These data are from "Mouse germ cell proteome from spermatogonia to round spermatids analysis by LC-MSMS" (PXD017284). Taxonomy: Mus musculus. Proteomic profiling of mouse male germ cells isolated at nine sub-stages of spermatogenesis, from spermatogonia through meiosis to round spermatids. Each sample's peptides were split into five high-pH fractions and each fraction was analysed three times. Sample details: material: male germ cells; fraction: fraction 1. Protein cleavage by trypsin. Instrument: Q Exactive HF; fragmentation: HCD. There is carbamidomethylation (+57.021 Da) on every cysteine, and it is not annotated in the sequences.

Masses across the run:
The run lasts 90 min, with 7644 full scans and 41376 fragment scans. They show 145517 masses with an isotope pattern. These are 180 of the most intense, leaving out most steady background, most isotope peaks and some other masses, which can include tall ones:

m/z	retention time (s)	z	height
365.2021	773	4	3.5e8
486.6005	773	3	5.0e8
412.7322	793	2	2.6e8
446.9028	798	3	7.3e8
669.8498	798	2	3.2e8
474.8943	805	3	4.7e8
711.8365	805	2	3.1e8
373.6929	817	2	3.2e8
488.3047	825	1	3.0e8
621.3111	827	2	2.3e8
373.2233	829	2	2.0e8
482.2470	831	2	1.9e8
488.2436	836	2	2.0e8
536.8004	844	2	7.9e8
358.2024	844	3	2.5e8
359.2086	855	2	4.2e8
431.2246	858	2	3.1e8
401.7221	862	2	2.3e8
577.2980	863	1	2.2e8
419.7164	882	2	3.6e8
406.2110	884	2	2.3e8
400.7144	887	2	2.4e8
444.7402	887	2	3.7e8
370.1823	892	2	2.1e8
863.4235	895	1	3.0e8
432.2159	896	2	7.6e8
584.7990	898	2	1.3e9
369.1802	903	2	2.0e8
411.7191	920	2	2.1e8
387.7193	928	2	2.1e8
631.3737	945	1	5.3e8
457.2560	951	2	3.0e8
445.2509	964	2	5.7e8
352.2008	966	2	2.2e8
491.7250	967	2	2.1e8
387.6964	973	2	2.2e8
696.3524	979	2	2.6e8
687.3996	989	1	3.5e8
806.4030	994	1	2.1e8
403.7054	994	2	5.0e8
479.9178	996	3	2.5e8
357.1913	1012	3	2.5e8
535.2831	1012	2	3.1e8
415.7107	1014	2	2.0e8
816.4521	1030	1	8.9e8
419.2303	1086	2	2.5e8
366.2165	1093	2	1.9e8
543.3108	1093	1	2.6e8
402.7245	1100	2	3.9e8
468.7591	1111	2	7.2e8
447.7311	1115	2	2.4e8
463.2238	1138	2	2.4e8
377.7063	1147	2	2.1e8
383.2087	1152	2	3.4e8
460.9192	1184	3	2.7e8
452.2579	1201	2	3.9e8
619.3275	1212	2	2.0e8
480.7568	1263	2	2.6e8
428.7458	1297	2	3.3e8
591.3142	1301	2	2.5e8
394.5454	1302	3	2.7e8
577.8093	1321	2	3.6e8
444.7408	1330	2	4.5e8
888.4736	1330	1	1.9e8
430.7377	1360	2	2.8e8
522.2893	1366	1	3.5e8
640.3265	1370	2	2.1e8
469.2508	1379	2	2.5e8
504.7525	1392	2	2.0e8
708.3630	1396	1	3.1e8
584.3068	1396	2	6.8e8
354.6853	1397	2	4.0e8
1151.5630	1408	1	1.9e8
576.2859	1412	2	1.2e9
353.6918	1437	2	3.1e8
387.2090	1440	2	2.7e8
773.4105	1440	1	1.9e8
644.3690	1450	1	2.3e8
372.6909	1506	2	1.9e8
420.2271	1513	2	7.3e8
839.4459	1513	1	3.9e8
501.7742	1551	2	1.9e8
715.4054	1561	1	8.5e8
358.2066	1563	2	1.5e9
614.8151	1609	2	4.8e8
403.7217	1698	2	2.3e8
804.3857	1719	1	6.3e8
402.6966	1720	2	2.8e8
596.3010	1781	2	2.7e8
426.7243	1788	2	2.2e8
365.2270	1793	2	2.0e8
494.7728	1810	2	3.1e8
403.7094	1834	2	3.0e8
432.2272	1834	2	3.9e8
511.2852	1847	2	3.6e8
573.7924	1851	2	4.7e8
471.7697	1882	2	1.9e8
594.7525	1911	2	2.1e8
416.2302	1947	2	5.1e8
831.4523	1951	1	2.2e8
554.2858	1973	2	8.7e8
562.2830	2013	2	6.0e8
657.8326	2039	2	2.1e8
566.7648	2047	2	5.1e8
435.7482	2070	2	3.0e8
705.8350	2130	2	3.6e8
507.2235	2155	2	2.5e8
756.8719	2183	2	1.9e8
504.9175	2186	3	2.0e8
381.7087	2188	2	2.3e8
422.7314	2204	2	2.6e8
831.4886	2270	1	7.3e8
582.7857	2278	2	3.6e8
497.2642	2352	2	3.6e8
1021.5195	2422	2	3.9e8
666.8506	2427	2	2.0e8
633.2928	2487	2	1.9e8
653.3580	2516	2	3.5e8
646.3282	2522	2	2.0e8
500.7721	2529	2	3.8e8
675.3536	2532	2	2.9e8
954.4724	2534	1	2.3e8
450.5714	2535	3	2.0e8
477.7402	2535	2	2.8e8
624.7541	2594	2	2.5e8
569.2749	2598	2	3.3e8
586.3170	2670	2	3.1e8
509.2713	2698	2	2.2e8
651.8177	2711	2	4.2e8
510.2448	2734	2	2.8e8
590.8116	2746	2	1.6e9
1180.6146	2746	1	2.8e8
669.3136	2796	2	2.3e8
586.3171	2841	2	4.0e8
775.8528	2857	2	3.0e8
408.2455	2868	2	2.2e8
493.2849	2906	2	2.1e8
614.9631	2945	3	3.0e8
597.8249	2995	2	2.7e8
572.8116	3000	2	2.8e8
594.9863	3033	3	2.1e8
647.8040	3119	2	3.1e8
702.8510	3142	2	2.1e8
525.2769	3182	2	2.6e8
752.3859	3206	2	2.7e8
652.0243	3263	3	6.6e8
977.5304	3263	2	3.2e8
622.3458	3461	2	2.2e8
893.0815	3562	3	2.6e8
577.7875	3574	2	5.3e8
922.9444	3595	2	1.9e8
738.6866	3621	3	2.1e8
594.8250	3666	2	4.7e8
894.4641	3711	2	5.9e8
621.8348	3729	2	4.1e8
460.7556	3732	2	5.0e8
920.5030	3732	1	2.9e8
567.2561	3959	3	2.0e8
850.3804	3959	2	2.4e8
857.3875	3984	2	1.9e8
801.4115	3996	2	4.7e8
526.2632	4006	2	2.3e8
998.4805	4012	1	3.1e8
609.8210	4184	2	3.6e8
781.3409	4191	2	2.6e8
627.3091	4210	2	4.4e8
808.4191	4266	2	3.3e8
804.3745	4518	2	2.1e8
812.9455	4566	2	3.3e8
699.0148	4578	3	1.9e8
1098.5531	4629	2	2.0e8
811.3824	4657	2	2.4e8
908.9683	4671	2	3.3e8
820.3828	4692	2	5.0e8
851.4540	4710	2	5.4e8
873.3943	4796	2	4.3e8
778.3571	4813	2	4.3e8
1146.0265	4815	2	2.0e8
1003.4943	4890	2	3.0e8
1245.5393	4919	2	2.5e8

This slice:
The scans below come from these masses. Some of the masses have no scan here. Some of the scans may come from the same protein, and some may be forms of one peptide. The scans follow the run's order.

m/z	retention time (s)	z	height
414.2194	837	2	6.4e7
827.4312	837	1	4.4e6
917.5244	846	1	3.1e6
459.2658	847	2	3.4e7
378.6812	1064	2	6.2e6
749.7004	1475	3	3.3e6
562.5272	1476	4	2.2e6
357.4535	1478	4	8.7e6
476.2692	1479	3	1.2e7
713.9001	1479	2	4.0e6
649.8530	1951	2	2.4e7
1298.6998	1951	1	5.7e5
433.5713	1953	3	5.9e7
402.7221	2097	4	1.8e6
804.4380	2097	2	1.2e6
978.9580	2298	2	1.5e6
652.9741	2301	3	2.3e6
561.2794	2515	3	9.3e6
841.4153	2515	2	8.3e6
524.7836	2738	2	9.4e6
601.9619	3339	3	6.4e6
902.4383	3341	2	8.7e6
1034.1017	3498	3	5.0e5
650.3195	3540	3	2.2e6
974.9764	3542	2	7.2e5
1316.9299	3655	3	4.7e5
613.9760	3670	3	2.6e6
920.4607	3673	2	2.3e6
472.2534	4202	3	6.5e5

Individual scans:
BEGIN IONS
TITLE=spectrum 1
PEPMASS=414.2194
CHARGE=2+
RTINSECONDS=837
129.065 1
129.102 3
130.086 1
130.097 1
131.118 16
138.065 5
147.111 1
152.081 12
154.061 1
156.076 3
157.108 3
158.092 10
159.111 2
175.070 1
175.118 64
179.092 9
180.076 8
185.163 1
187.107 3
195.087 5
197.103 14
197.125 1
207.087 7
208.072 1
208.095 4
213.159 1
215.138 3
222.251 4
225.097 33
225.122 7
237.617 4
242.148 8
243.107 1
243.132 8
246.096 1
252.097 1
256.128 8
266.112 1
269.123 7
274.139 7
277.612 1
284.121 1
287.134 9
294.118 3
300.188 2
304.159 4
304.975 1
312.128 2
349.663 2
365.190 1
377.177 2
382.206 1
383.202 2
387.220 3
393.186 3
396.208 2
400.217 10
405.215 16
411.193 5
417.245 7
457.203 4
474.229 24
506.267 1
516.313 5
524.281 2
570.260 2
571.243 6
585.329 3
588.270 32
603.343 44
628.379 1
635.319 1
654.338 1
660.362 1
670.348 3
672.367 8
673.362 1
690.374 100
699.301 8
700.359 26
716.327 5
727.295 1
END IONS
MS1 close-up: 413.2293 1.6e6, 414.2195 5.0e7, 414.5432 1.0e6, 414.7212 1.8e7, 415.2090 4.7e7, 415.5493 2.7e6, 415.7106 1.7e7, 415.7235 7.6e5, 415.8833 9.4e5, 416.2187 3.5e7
Peak annotations: {"175.118": "y1 +R", "304.159": "y2 +E", "417.245": "y3 +L", "516.313": "y4 +V", "603.343": "y5 +S", "690.374": "y6 +S", "225.097": "b2 +HS", "312.128": "b3 +S", "411.193": "b4 +V", "524.281": "b5 +L", "157.108": "y1-H2O", "158.092": "y1-NH3", "287.134": "y2-NH3", "400.217": "y3-NH3", "585.329": "y5-H2O", "672.367": "y6-H2O", "207.087": "b2-H2O", "294.118": "b3-H2O", "393.186": "b4-H2O", "506.267": "b5-H2O", "635.319": "b6-H2O", "197.103": "a2", "383.202": "a4", "405.215": "parent-H2O^2", "159.111": "internal-SV-CO", "175.070": "internal-SS", "185.163": "internal-VL-CO", "187.107": "internal-SV", "213.159": "internal-VL", "215.138": "internal-LE-CO", "225.122": "internal-LE-H2O", "243.132": "internal-LE", "256.128": "internal-SSV-H2O", "274.139": "internal-SSV", "300.188": "internal-SVL", "387.220": "internal-SSVL"}
Best candidate: HSSVLER (0.99)
Protein: Nucleoprotein TPR (Tpr, F6ZDS4)

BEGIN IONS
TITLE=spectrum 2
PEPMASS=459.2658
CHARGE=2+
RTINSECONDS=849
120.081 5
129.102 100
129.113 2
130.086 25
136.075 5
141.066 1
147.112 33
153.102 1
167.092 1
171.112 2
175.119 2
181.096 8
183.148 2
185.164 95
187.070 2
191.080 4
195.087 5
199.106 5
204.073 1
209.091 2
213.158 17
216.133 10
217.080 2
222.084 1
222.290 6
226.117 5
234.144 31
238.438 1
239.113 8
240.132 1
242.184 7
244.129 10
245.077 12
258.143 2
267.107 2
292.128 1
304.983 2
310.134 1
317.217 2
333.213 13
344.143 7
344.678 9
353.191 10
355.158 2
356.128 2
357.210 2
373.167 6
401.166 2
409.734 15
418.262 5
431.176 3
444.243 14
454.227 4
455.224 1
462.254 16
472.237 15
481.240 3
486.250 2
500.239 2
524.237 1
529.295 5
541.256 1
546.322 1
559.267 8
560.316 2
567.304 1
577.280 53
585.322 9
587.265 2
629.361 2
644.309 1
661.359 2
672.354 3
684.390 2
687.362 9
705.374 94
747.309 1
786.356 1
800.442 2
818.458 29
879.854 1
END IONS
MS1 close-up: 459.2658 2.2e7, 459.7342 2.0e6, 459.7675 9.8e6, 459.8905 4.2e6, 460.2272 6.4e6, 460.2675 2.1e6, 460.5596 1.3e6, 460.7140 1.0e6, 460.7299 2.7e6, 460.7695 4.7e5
Peak annotations: {"147.112": "y1 +K", "234.144": "y2 +S", "333.213": "y3 +V", "462.254": "y4 +E", "577.280": "y5 +D", "705.374": "y6 +K", "353.191": "y6^2", "818.458": "y7 +L", "409.734": "y7^2", "213.158": "b2 +VL", "585.322": "b5 +KDE", "684.390": "b6 +V", "129.102": "y1-H2O", "130.086": "y1-NH3", "216.133": "y2-H2O", "444.243": "y4-H2O", "559.267": "y5-H2O", "687.362": "y6-H2O", "344.678": "y6-NH3^2", "800.442": "y7-H2O", "185.164": "a2", "217.080": "internal-DE-CO", "242.184": "internal-LK", "244.129": "internal-KD", "245.077": "internal-DE", "344.143": "internal-DEV", "357.210": "internal-LKD", "431.176": "internal-DEVS", "472.237": "internal-KDEV"}
Best candidate: VLKDEVSK (0.99)
Protein: Nucleoprotein TPR (Tpr, F6ZDS4)

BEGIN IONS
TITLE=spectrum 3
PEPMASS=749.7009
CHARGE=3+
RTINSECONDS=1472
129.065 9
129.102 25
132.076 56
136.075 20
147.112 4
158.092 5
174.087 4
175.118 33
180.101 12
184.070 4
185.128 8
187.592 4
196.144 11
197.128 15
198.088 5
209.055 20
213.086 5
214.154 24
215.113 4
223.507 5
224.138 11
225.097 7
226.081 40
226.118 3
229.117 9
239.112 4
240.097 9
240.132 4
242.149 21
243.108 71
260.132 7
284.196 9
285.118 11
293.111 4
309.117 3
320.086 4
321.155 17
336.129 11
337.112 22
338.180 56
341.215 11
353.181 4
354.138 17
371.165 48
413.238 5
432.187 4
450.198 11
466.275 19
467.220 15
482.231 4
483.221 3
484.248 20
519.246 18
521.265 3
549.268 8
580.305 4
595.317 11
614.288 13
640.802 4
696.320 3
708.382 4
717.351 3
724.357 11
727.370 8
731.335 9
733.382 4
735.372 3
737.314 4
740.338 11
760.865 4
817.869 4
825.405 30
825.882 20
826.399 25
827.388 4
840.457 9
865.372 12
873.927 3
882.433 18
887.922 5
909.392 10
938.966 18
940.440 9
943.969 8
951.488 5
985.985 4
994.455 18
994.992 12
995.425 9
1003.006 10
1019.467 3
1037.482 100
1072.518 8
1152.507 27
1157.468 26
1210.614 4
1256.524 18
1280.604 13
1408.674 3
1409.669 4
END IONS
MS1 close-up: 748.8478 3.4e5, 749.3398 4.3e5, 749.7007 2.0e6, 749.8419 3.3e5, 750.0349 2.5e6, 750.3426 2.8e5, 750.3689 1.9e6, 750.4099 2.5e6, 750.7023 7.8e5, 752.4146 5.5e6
Peak annotations: {"147.112": "y1 +K", "466.275": "y3 +YR", "595.317": "y4 +E", "724.357": "y5 +E", "825.405": "y6 +T", "940.440": "y7 +D", "1037.482": "y8 +P", "519.246": "y8^2", "1152.507": "y9 +D", "1280.604": "y10 +K", "640.802": "y10^2", "1408.674": "y11 +Q", "825.882": "y13^2 +NQ", "882.433": "y14^2 +I", "938.966": "y15^2 +L", "1003.006": "y16^2 +Q", "243.108": "b2 +NQ", "371.165": "b3 +Q", "484.248": "b4 +L", "1210.614": "b10", "129.102": "y1-H2O", "1019.467": "y8-H2O", "696.320": "y11-NH3^2", "225.097": "b2-H2O", "226.081": "b2-NH3", "354.138": "b3-NH3", "467.220": "b4-NH3", "580.305": "b5-NH3", "215.113": "a2", "213.086": "internal-DP", "214.154": "internal-QL-CO", "242.149": "internal-QL", "293.111": "internal-EY", "341.215": "internal-LIN", "136.075": "imm Y", "1409.669": "y11 isotope"}
Best candidate: NQQLINQQKDPDTEEYRK (0.99)
Protein: Nucleoprotein TPR (Tpr, F6ZDS4)

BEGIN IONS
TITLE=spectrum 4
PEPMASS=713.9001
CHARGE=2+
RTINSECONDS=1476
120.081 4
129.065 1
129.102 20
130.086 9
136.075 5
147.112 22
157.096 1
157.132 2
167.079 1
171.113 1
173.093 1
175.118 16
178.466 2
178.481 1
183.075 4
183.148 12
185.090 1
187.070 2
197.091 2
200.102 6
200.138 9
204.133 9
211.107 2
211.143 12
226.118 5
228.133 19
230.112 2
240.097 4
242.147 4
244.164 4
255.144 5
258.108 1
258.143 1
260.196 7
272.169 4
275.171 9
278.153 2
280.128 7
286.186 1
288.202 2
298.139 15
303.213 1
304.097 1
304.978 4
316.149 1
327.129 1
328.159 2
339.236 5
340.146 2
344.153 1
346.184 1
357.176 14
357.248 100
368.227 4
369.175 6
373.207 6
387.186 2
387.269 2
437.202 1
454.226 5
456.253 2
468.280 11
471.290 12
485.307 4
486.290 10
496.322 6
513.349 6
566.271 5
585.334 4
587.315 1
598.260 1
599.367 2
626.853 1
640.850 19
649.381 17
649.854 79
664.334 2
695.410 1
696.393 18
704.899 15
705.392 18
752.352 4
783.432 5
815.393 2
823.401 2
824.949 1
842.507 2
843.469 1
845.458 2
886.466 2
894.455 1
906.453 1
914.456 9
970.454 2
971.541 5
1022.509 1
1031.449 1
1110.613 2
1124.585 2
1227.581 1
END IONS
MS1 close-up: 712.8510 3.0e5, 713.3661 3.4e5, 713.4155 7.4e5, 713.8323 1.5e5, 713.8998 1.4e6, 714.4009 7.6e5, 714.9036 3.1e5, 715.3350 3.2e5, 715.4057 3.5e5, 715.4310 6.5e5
Peak annotations: {"147.112": "y1 +K", "303.213": "y2 +R", "513.349": "y4 +PL", "842.507": "y7 +ETV", "971.541": "y8 +E", "649.381": "y11^2 +GIR", "187.070": "b2 +EG", "456.253": "b4 +IR", "815.393": "b7 +EET", "914.456": "b8 +V", "1124.585": "b10 +PL", "640.850": "b11^2 +R", "129.102": "y1-H2O", "130.086": "y1-NH3", "286.186": "y2-NH3", "496.322": "y4-NH3", "1110.613": "y9-NH3", "886.466": "a8", "704.899": "parent-H2O^2", "705.392": "parent-NH3^2"}
Best candidate: EGIREETVPLRK (0.99)
Protein: Proteasome subunit beta type-1 (Psmb1, O09061)

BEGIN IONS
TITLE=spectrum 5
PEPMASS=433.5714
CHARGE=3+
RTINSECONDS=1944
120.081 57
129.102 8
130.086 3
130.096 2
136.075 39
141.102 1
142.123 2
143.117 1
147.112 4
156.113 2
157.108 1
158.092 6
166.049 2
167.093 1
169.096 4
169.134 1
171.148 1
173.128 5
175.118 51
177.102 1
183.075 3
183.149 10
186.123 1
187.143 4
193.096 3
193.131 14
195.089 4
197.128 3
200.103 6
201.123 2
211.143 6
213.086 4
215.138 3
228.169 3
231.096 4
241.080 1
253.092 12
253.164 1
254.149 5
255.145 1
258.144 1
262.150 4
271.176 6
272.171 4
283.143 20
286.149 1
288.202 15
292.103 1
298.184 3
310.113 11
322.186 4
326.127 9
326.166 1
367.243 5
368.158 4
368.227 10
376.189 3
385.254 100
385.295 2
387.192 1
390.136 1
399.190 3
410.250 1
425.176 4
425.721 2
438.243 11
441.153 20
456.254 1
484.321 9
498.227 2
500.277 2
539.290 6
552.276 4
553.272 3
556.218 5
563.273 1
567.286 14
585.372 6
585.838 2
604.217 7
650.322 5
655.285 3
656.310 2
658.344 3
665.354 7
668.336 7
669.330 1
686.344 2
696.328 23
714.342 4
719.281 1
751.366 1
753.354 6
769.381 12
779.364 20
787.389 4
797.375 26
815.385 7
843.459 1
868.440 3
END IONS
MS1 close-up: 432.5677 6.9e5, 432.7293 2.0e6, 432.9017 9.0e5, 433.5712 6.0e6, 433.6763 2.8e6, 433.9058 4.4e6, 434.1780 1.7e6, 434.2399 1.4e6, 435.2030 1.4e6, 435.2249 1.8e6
Compared with scan 4, the neutral mass is about 128.09 Da lighter. Shared peaks include scan 4's b4 and b7. Shifted by that mass: that scan's y2 to 175.118 (y1 here), y4 to 385.254 (y3 here), y8 to 843.459 (y7 here).
Peak annotations: {"175.118": "y1 +R", "288.202": "y2 +L", "385.254": "y3 +P", "193.131": "y3^2", "484.321": "y4 +V", "585.372": "y5 +T", "843.459": "y7 +EE", "500.277": "y8^2 +R", "456.254": "b4", "714.342": "b6 +EE", "815.385": "b7 +T", "157.108": "y1-H2O", "158.092": "y1-NH3", "271.176": "y2-NH3", "367.243": "y3-H2O", "368.227": "y3-NH3", "438.243": "b4-H2O", "567.286": "b5-H2O", "696.328": "b6-H2O", "797.375": "b7-H2O", "399.190": "b7-H2O^2", "686.344": "a6", "787.389": "a7", "169.134": "internal-VP-CO", "173.128": "internal-TV-CO", "183.149": "internal-PL-CO", "197.128": "internal-VP", "201.123": "internal-TV", "211.143": "internal-PL", "213.086": "internal-ET-H2O", "231.096": "internal-ET", "286.149": "internal-RE"}
Best candidate: EGIREETVPLR (0.99)
Protein: Proteasome subunit beta type-1 (Psmb1, O09061)

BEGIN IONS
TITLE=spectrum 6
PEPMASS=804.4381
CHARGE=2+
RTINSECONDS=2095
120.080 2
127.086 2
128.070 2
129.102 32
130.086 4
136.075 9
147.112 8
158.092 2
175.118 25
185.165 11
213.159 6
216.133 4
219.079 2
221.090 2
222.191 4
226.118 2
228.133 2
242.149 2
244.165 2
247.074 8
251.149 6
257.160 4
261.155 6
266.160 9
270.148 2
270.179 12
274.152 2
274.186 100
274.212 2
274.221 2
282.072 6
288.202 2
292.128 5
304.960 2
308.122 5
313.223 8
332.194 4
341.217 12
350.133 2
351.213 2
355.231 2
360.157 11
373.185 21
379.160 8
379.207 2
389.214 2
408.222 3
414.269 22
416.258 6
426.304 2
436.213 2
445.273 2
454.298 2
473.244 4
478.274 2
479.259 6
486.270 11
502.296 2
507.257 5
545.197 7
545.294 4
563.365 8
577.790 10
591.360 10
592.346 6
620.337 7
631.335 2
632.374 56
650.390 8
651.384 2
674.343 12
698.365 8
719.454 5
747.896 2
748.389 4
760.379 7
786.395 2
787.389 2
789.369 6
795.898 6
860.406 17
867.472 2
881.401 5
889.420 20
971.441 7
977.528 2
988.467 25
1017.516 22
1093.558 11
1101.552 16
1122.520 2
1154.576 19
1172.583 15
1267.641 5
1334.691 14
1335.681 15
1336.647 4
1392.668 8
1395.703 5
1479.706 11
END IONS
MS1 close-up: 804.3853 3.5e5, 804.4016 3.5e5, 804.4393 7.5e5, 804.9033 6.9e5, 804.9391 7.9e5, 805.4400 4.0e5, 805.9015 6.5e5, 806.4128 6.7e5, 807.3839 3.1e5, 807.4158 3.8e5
Peak annotations: {"175.118": "y1 +R", "274.186": "y2 +V", "389.214": "y3 +D", "502.296": "y4 +L", "631.335": "y5 +E", "760.379": "y6 +E", "889.420": "y7 +E", "1017.516": "y8 +K", "1154.576": "y9 +H", "577.790": "y9^2", "1395.703": "y12 +GAL", "698.365": "y12^2", "747.896": "y13^2 +V", "213.159": "b2 +LV", "270.179": "b3 +G", "341.217": "b4 +A", "454.298": "b5 +L", "591.360": "b6 +H", "719.454": "b7 +K", "977.528": "b9 +EE", "1334.691": "b12 +ELD", "158.092": "y1-NH3", "257.160": "y2-NH3", "436.213": "y7-H2O^2", "185.165": "a2", "313.223": "a4", "426.304": "a5", "563.365": "a6", "228.133": "internal-VGA", "242.149": "internal-GAL", "379.207": "internal-GALH"}
Best candidate: LVGALHKEEELDVR (0.99)
Protein: Nanos homolog 3 (Nanos3, P60324)

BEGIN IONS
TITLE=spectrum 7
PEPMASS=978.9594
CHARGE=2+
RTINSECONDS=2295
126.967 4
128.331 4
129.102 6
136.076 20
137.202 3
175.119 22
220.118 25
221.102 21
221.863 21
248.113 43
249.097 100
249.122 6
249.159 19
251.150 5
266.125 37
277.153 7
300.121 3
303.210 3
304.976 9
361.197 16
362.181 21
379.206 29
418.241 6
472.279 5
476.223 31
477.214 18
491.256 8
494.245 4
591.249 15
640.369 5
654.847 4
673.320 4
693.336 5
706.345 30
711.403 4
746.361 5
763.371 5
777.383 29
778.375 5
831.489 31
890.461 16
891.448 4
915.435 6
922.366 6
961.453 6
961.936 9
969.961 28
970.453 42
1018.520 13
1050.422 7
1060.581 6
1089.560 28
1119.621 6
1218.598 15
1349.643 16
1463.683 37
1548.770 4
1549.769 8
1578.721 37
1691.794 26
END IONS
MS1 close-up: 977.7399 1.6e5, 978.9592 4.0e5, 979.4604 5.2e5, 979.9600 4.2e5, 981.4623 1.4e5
Peak annotations: {"175.119": "y1 +R", "491.256": "y4 +STQ", "706.345": "y6 +SQ", "777.383": "y7 +A", "890.461": "y8 +L", "1018.520": "y9 +Q", "1089.560": "y10 +A", "1218.598": "y11 +E", "1349.643": "y12 +M", "1463.683": "y13 +N", "1578.721": "y14 +N[Deamidated]", "1691.794": "y15 +L", "266.125": "b2 +QH", "379.206": "b3 +L", "248.113": "b2-H2O", "249.097": "b2-NH3", "361.197": "b3-H2O", "362.181": "b3-NH3", "476.223": "b4-H2O", "477.214": "b4-NH3", "591.249": "b5-NH3", "922.366": "b8-NH3", "1050.422": "b9-NH3", "969.961": "parent-H2O^2", "970.453": "parent-NH3^2", "251.150": "internal-HL"}
Best candidate: QHLN[Deamidated]NMEAQLASQSTQR (0.85) or QHLNN[Deamidated]MEAQLASQSTQR (0.10)
The peaks do not settle the modification site.
Protein: Nucleoprotein TPR (Tpr, F6ZDS4)

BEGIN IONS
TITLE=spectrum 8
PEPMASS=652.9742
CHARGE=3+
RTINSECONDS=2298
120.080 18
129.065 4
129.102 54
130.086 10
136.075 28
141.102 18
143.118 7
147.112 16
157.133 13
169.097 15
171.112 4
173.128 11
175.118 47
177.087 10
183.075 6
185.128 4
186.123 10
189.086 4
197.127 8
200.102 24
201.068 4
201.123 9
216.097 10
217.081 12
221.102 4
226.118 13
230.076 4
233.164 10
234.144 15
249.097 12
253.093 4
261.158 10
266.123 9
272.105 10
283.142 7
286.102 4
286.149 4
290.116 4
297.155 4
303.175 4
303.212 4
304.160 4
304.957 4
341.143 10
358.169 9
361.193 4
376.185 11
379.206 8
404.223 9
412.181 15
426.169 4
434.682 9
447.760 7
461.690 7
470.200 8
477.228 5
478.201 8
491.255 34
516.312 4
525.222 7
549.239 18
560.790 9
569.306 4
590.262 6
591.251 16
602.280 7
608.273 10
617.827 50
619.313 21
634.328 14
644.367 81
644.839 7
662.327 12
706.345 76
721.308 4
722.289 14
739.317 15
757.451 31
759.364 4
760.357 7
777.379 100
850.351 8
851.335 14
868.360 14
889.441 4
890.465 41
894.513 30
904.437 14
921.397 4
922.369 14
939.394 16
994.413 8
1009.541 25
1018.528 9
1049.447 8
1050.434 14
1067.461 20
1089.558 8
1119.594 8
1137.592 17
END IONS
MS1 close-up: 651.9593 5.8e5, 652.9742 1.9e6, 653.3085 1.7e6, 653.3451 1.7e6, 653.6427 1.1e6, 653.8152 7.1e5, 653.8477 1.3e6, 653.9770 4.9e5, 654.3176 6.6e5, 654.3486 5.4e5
The same neutral mass as scan 7, in a different charge state and at about the same time. A modification may sit on another residue here, which would move the fragments between the two sites. Recurring here: that scan's b3, y1, y4, y6, y7, y8, y9 and y10.
Peak annotations: {"175.118": "y1 +R", "303.175": "y2 +Q", "404.223": "y3 +T", "491.255": "y4 +S", "619.313": "y5 +Q", "706.345": "y6 +S", "777.379": "y7 +A", "890.465": "y8 +L", "1018.528": "y9 +Q", "1089.558": "y10 +A", "266.123": "b2 +QH", "379.206": "b3 +L", "608.273": "b5 +NN[Deamidated]", "739.317": "b6 +M", "868.360": "b7 +E", "434.682": "b7^2", "939.394": "b8 +A", "470.200": "b8^2", "1067.461": "b9 +Q", "286.149": "y2-NH3", "602.280": "y5-NH3", "759.364": "y7-H2O", "760.357": "y7-NH3", "249.097": "b2-NH3", "361.193": "b3-H2O", "590.262": "b5-H2O", "591.251": "b5-NH3", "721.308": "b6-H2O", "722.289": "b6-NH3", "850.351": "b7-H2O", "851.335": "b7-NH3", "426.169": "b7-NH3^2", "922.369": "b8-NH3", "461.690": "b8-NH3^2", "1049.447": "b9-H2O", "1050.434": "b9-NH3", "525.222": "b9-H2O^2", "157.133": "internal-LA-CO", "185.128": "internal-LA", "189.086": "internal-ST", "200.102": "internal-AQ", "216.097": "internal-SQ", "230.076": "internal-NN[Deamidated]"}
Best candidate: QHLNN[Deamidated]MEAQLASQSTQR (0.55) or QHLN[Deamidated]NMEAQLASQSTQR (0.45)
The peaks do not settle the modification site.
Protein: Nucleoprotein TPR (Tpr, F6ZDS4)

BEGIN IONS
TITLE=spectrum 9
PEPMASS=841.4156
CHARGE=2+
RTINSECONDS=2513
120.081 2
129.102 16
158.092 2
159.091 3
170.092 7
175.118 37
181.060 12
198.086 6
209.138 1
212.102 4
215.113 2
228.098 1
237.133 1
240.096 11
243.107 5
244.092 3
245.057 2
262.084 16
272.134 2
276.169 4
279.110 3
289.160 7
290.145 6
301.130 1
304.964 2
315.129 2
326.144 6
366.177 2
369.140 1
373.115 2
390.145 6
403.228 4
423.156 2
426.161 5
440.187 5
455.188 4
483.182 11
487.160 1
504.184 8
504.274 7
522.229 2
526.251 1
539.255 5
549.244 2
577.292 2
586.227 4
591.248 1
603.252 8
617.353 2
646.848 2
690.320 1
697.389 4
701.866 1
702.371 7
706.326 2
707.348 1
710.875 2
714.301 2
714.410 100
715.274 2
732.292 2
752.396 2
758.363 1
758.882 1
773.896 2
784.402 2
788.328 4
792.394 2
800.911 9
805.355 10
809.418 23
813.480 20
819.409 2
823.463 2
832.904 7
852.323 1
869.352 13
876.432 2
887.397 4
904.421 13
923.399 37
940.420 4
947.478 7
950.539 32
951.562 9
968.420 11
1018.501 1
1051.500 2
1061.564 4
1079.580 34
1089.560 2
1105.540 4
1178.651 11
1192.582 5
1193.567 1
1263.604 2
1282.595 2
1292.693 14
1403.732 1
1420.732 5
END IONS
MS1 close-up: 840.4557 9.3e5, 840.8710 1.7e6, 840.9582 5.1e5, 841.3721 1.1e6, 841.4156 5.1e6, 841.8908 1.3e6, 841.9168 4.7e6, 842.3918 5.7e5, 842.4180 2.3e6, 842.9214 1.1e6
Peak annotations: {"175.118": "y1 +R", "290.145": "y2 +D", "403.228": "y3 +L", "504.274": "y4 +T", "617.353": "y5 +L", "714.410": "y6 +P", "813.480": "y7 +V", "950.539": "y8 +H", "1079.580": "y9 +E", "1178.651": "y10 +V", "1292.693": "y11 +N", "646.848": "y11^2", "710.875": "y12^2 +Q", "784.402": "y13^2 +M[Oxidation]", "262.084": "b2 +NM[Oxidation]", "390.145": "b3 +Q", "504.184": "b4 +N", "603.252": "b5 +V", "732.292": "b6 +E", "869.352": "b7 +H", "968.420": "b8 +V", "158.092": "y1-NH3", "272.134": "y2-H2O", "697.389": "y6-NH3", "1061.564": "y9-H2O", "1403.732": "y12-NH3", "701.866": "y12-H2O^2", "702.371": "y12-NH3^2", "752.396": "y13-CH4SO^2", "198.086": "b2-CH4SO", "245.057": "b2-NH3", "326.144": "b3-CH4SO", "373.115": "b3-NH3", "440.187": "b4-CH4SO", "487.160": "b4-NH3", "539.255": "b5-CH4SO", "586.227": "b5-NH3", "715.274": "b6-NH3", "805.355": "b7-CH4SO", "852.323": "b7-NH3", "904.421": "b8-CH4SO", "940.420": "a8", "809.418": "parent-CH4SO^2", "832.904": "parent-NH3^2", "209.138": "internal-HV-CO", "215.113": "internal-QN-CO", "237.133": "internal-HV", "243.107": "internal-QN", "366.177": "internal-VEH"}
Best candidate: NM[Oxidation]QNVEHVPLTLDR (0.99)
Protein: Proteasome subunit beta type-1 (Psmb1, O09061)
Likely also present: ASSSSASSAGALESSLDR, 2+, precursor 841.89. Ions: y5 577.292, y9 947.478, y11 1105.540, y12 1192.582, y13 1263.604

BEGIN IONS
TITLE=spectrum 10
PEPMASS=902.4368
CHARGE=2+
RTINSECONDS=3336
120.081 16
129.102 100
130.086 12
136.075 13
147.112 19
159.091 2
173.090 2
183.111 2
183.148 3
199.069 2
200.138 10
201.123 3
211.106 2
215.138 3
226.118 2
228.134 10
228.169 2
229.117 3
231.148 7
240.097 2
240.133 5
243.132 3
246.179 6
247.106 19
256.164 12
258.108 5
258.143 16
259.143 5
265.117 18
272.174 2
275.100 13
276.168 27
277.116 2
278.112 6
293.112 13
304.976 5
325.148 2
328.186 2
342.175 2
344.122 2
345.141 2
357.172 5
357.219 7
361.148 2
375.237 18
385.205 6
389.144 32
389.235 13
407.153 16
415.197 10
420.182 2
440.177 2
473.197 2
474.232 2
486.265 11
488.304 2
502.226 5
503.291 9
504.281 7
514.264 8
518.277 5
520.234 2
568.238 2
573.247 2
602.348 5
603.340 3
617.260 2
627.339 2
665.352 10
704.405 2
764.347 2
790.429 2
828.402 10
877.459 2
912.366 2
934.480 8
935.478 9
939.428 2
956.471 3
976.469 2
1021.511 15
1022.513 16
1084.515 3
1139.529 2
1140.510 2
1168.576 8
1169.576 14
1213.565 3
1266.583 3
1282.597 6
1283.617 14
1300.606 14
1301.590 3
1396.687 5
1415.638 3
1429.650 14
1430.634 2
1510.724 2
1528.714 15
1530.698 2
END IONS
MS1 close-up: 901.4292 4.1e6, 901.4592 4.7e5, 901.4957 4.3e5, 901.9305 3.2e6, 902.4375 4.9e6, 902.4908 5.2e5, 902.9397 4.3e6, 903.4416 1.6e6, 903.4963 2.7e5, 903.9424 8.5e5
Peak annotations: {"147.112": "y1 +K", "389.235": "y3 +IE", "518.277": "y4 +E", "665.352": "y5 +F", "828.402": "y6 +Y", "956.471": "y7 +Q", "1084.515": "y8 +Q", "1213.565": "y9 +E", "1300.606": "y10 +S", "1429.650": "y11 +E", "276.168": "b2 +FK", "375.237": "b3 +V", "504.281": "b4 +E", "976.469": "b8", "1139.529": "b9 +Y", "1415.638": "b11 +FE", "1528.714": "b12 +I", "129.102": "y1-H2O", "130.086": "y1-NH3", "258.143": "y2-H2O", "939.428": "y7-NH3", "1282.597": "y10-H2O", "259.143": "b2-NH3", "486.265": "b4-H2O", "1510.724": "b12-H2O", "345.141": "internal-SEQ", "420.182": "internal-QQY", "440.177": "internal-YFE", "473.197": "internal-SEQQ", "568.238": "internal-QYFE", "120.081": "imm F", "136.075": "imm Y"}
Best candidate: FKVESEQQYFEIEK (0.99)
Protein: Nucleoprotein TPR (Tpr, F6ZDS4)

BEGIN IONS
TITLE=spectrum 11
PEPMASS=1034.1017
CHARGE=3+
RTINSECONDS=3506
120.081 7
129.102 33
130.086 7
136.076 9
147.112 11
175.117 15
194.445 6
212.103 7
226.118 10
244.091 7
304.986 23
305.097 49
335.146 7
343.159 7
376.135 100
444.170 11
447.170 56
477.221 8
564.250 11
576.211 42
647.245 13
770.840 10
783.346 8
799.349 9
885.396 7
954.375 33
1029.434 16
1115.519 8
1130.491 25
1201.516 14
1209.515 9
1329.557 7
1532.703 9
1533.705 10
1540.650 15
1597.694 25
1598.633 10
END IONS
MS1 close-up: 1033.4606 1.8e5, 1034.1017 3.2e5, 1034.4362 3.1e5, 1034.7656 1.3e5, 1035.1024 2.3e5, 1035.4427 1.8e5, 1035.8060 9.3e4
Peak annotations: {"175.117": "y1 +R", "335.146": "y2 +C", "477.221": "y4 +AA", "564.250": "y5 +S", "1029.434": "y10", "1130.491": "y11 +T", "1201.516": "y12 +A", "1540.650": "y17", "770.840": "y17^2", "1597.694": "y18 +G", "799.349": "y18^2", "305.097": "b2 +[Acetyl]-MM", "376.135": "b3 +A", "447.170": "b4 +A", "576.211": "b5 +E", "647.245": "b6 +A", "212.103": "internal-GGP", "226.118": "internal-GPA", "244.091": "internal-EGG", "343.159": "internal-AAEA", "136.076": "imm Y"}
Best candidate: [Acetyl]-MMAAEAGSEEGGPATAGPGGGAATGSSAYSAACR (0.90)
Protein: Ras GTPase-activating protein 1 (Rasa1, E9PYG6)

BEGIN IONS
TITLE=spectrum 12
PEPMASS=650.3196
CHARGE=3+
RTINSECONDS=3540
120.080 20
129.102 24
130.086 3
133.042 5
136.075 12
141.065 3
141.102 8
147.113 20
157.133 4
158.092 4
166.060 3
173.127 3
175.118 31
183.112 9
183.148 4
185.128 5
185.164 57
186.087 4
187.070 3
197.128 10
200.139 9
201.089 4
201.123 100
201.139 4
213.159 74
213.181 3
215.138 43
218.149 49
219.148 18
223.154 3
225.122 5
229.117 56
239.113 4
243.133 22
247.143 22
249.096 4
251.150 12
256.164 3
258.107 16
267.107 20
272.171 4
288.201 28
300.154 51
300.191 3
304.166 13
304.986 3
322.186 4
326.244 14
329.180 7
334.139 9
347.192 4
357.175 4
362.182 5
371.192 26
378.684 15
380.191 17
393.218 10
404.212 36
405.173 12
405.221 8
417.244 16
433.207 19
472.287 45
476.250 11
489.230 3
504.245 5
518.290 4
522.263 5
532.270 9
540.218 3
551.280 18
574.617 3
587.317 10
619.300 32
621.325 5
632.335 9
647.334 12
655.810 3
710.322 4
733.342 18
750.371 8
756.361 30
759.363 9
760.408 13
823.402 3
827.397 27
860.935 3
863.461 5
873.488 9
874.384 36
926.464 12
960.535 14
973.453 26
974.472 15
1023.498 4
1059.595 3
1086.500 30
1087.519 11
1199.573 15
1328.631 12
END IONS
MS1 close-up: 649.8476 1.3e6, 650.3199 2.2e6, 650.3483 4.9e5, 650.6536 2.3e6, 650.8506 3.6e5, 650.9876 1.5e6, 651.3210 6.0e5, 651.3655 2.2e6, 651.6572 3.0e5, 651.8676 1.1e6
Peak annotations: {"175.118": "y1 +R", "288.201": "y2 +L", "417.244": "y3 +E", "532.270": "y4 +D", "619.300": "y5 +S", "756.361": "y6 +H", "378.684": "y6^2", "827.397": "y7 +A", "926.464": "y8 +V", "1086.500": "y9 +C", "1199.573": "y10 +I", "1328.631": "y11 +E", "733.342": "y12^2 +H", "229.117": "b2 +DL", "300.154": "b3 +A", "371.192": "b4 +A", "621.325": "b6 +LH", "750.371": "b7 +E", "863.461": "b8 +I", "1023.498": "b9 +C", "158.092": "y1-NH3", "655.810": "y11-H2O^2", "201.123": "a2", "256.164": "internal-LAA", "322.186": "internal-ALH", "362.182": "internal-LHE-H2O", "380.191": "internal-LHE", "540.218": "internal-HEIC", "133.042": "imm C(cam)"}
Best candidate: DLAALHEICVAHSDELR (0.99)
Protein: Ras GTPase-activating protein 1 (Rasa1, E9PYG6)

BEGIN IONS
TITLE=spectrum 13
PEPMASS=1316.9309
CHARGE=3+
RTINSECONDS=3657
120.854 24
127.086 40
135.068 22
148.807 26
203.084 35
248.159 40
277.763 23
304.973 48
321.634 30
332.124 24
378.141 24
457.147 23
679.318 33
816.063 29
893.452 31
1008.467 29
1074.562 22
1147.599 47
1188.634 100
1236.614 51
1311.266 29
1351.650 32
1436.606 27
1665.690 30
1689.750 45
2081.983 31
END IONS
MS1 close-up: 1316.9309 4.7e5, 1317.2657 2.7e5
Peak annotations: {"248.159": "y2 +TK", "679.318": "y6", "893.452": "y8 +TL", "1008.467": "y9 +D", "203.084": "b2 +AM", "332.124": "b3 +E"}
Best candidate: AMETSTQSSGDHQEQHISVQEMQELKDTLSQSETK via the M+1 peak (0.55)
Protein: Nucleoprotein TPR (Tpr, F6ZDS4), if the peptide is right

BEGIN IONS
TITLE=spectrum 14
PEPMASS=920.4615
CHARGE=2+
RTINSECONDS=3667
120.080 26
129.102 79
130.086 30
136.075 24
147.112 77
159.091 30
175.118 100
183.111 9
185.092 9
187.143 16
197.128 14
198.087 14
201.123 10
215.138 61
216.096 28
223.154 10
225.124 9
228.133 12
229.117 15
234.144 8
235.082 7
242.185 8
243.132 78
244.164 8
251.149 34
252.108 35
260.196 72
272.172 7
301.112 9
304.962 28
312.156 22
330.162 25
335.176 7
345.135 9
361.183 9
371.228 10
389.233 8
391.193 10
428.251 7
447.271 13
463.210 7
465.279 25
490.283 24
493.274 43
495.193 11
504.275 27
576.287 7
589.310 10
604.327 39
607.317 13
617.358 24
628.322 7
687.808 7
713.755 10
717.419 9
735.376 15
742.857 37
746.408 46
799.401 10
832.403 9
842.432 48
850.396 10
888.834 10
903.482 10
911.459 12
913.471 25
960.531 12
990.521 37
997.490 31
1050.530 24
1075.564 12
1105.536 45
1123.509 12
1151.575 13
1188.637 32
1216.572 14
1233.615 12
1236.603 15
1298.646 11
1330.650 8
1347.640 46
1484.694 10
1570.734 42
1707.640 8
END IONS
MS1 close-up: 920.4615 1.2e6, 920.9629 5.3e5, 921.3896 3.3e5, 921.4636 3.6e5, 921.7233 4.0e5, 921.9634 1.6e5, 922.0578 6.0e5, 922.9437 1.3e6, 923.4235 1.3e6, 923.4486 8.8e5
Peak annotations: {"147.112": "y1 +K", "260.196": "y2 +L", "389.233": "y3 +E", "490.283": "y4 +T", "604.327": "y5 +N", "717.419": "y6 +L", "903.482": "y7 +W", "990.521": "y8 +S", "1105.536": "y9 +N[Deamidated]", "1233.615": "y10 +Q", "1347.640": "y11 +N", "1484.694": "y12 +H", "742.857": "y12^2", "799.401": "y13^2 +L", "243.132": "b2 +EL", "493.274": "b4 +LH", "607.317": "b5 +N", "735.376": "b6 +Q", "850.396": "b7 +N[Deamidated]", "1123.509": "b9 +SW", "1236.603": "b10 +L", "129.102": "y1-H2O", "130.086": "y1-NH3", "242.185": "y2-H2O", "371.228": "y3-H2O", "1216.572": "y10-NH3", "225.124": "b2-H2O", "589.310": "b5-H2O", "832.403": "b7-H2O", "215.138": "a2", "465.279": "a4", "911.459": "parent-H2O^2", "198.087": "internal-NT-H2O", "216.096": "internal-NT", "223.154": "internal-LH-CO", "228.133": "internal-LN", "251.149": "internal-LH", "252.108": "internal-HN", "495.193": "internal-HNQN[Deamidated]", "159.091": "imm W"}
Best candidate: ELLHNQN[Deamidated]SWLNTELK (0.99)
Protein: Nucleoprotein TPR (Tpr, F6ZDS4)

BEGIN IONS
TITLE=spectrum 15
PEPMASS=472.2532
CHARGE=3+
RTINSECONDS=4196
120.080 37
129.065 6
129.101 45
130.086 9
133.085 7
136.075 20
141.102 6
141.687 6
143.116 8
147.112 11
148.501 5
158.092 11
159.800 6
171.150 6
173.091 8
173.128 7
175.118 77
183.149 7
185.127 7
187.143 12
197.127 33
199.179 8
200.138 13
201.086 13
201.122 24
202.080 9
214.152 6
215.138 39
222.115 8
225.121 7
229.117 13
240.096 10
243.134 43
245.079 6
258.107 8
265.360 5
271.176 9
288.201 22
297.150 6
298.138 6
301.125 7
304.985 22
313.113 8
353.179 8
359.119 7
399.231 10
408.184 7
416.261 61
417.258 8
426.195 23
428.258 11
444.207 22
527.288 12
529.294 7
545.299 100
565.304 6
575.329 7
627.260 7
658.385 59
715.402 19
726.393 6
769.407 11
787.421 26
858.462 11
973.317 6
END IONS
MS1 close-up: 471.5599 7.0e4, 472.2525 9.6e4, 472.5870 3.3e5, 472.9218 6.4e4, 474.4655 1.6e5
Peak annotations: {"175.118": "y1 +R", "288.201": "y2 +L", "416.261": "y3 +Q", "545.299": "y4 +E", "658.385": "y5 +L", "787.421": "y6 +E", "858.462": "y7 +A", "243.134": "b2 +LE", "444.207": "b4 +NS", "158.092": "y1-NH3", "271.176": "y2-NH3", "399.231": "y3-NH3", "527.288": "y4-H2O", "225.121": "b2-H2O", "426.195": "b4-H2O", "215.138": "a2", "173.091": "internal-AE-CO", "173.128": "internal-SL-CO", "185.127": "internal-LA", "201.086": "internal-AE", "201.122": "internal-SL", "202.080": "internal-NS", "240.096": "internal-EQ-H2O", "258.107": "internal-EQ"}
Best candidate: LENSLAELEQLR (0.99)
Protein: Nucleoprotein TPR (Tpr, F6ZDS4)

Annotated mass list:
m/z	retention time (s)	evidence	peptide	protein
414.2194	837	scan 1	HSSVLER	Tpr
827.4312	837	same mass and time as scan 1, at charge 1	HSSVLER	Tpr
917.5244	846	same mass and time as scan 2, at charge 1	VLKDEVSK	Tpr
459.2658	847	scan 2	VLKDEVSK	Tpr
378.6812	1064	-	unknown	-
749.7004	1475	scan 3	NQQLINQQKDPDTEEYRK	Tpr
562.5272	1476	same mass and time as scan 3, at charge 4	NQQLINQQKDPDTEEYRK	Tpr
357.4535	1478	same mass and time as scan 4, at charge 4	EGIREETVPLRK	Psmb1
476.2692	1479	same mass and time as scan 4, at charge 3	EGIREETVPLRK	Psmb1
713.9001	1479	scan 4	EGIREETVPLRK	Psmb1
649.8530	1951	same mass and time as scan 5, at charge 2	EGIREETVPLR	Psmb1
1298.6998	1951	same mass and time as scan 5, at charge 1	EGIREETVPLR	Psmb1
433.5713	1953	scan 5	EGIREETVPLR	Psmb1
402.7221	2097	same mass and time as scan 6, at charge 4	LVGALHKEEELDVR	Nanos3
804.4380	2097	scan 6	LVGALHKEEELDVR	Nanos3
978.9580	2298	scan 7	QHLN[Deamidated]NMEAQLASQSTQR (site uncertain)	Tpr
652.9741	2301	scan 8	QHLNN[Deamidated]MEAQLASQSTQR (site uncertain)	Tpr
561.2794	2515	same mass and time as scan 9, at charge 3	NM[Oxidation]QNVEHVPLTLDR	Psmb1
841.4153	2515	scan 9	NM[Oxidation]QNVEHVPLTLDR	Psmb1
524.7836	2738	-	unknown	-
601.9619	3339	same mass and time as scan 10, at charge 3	FKVESEQQYFEIEK	Tpr
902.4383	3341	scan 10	FKVESEQQYFEIEK	Tpr
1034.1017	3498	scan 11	[Acetyl]-MMAAEAGSEEGGPATAGPGGGAATGSSAYSAACR	Rasa1
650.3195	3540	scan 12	DLAALHEICVAHSDELR	Rasa1
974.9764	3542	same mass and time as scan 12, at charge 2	DLAALHEICVAHSDELR	Rasa1
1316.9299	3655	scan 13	AMETSTQSSGDHQEQHISVQEMQELKDTLSQSETK via the M+1 peak (uncertain)	Tpr, if the peptide is right
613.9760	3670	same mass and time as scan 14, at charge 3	ELLHNQN[Deamidated]SWLNTELK	Tpr
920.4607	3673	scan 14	ELLHNQN[Deamidated]SWLNTELK	Tpr
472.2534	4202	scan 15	LENSLAELEQLR	Tpr

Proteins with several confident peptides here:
- Scans 1, 2, 3, 7, 8, 10, 14 and 15: 7 peptides of Nucleoprotein TPR (Tpr, F6ZDS4). These scans cover residues 120-133, 262-276, 552-558, 657-668, 980-996, 1211-1218 and 1413-1430 of its 2431 residues. Scan 13 may belong here too.
- Scans 4, 5 and 9: 3 peptides of Proteasome subunit beta type-1 (Psmb1, O09061). These scans cover residues 184-197 and 228-239 of its 240 residues.
- Scans 11 and 12: 2 peptides of Ras GTPase-activating protein 1 (Rasa1, E9PYG6). These scans cover residues 1-34 and 985-1001 of its 1038 residues.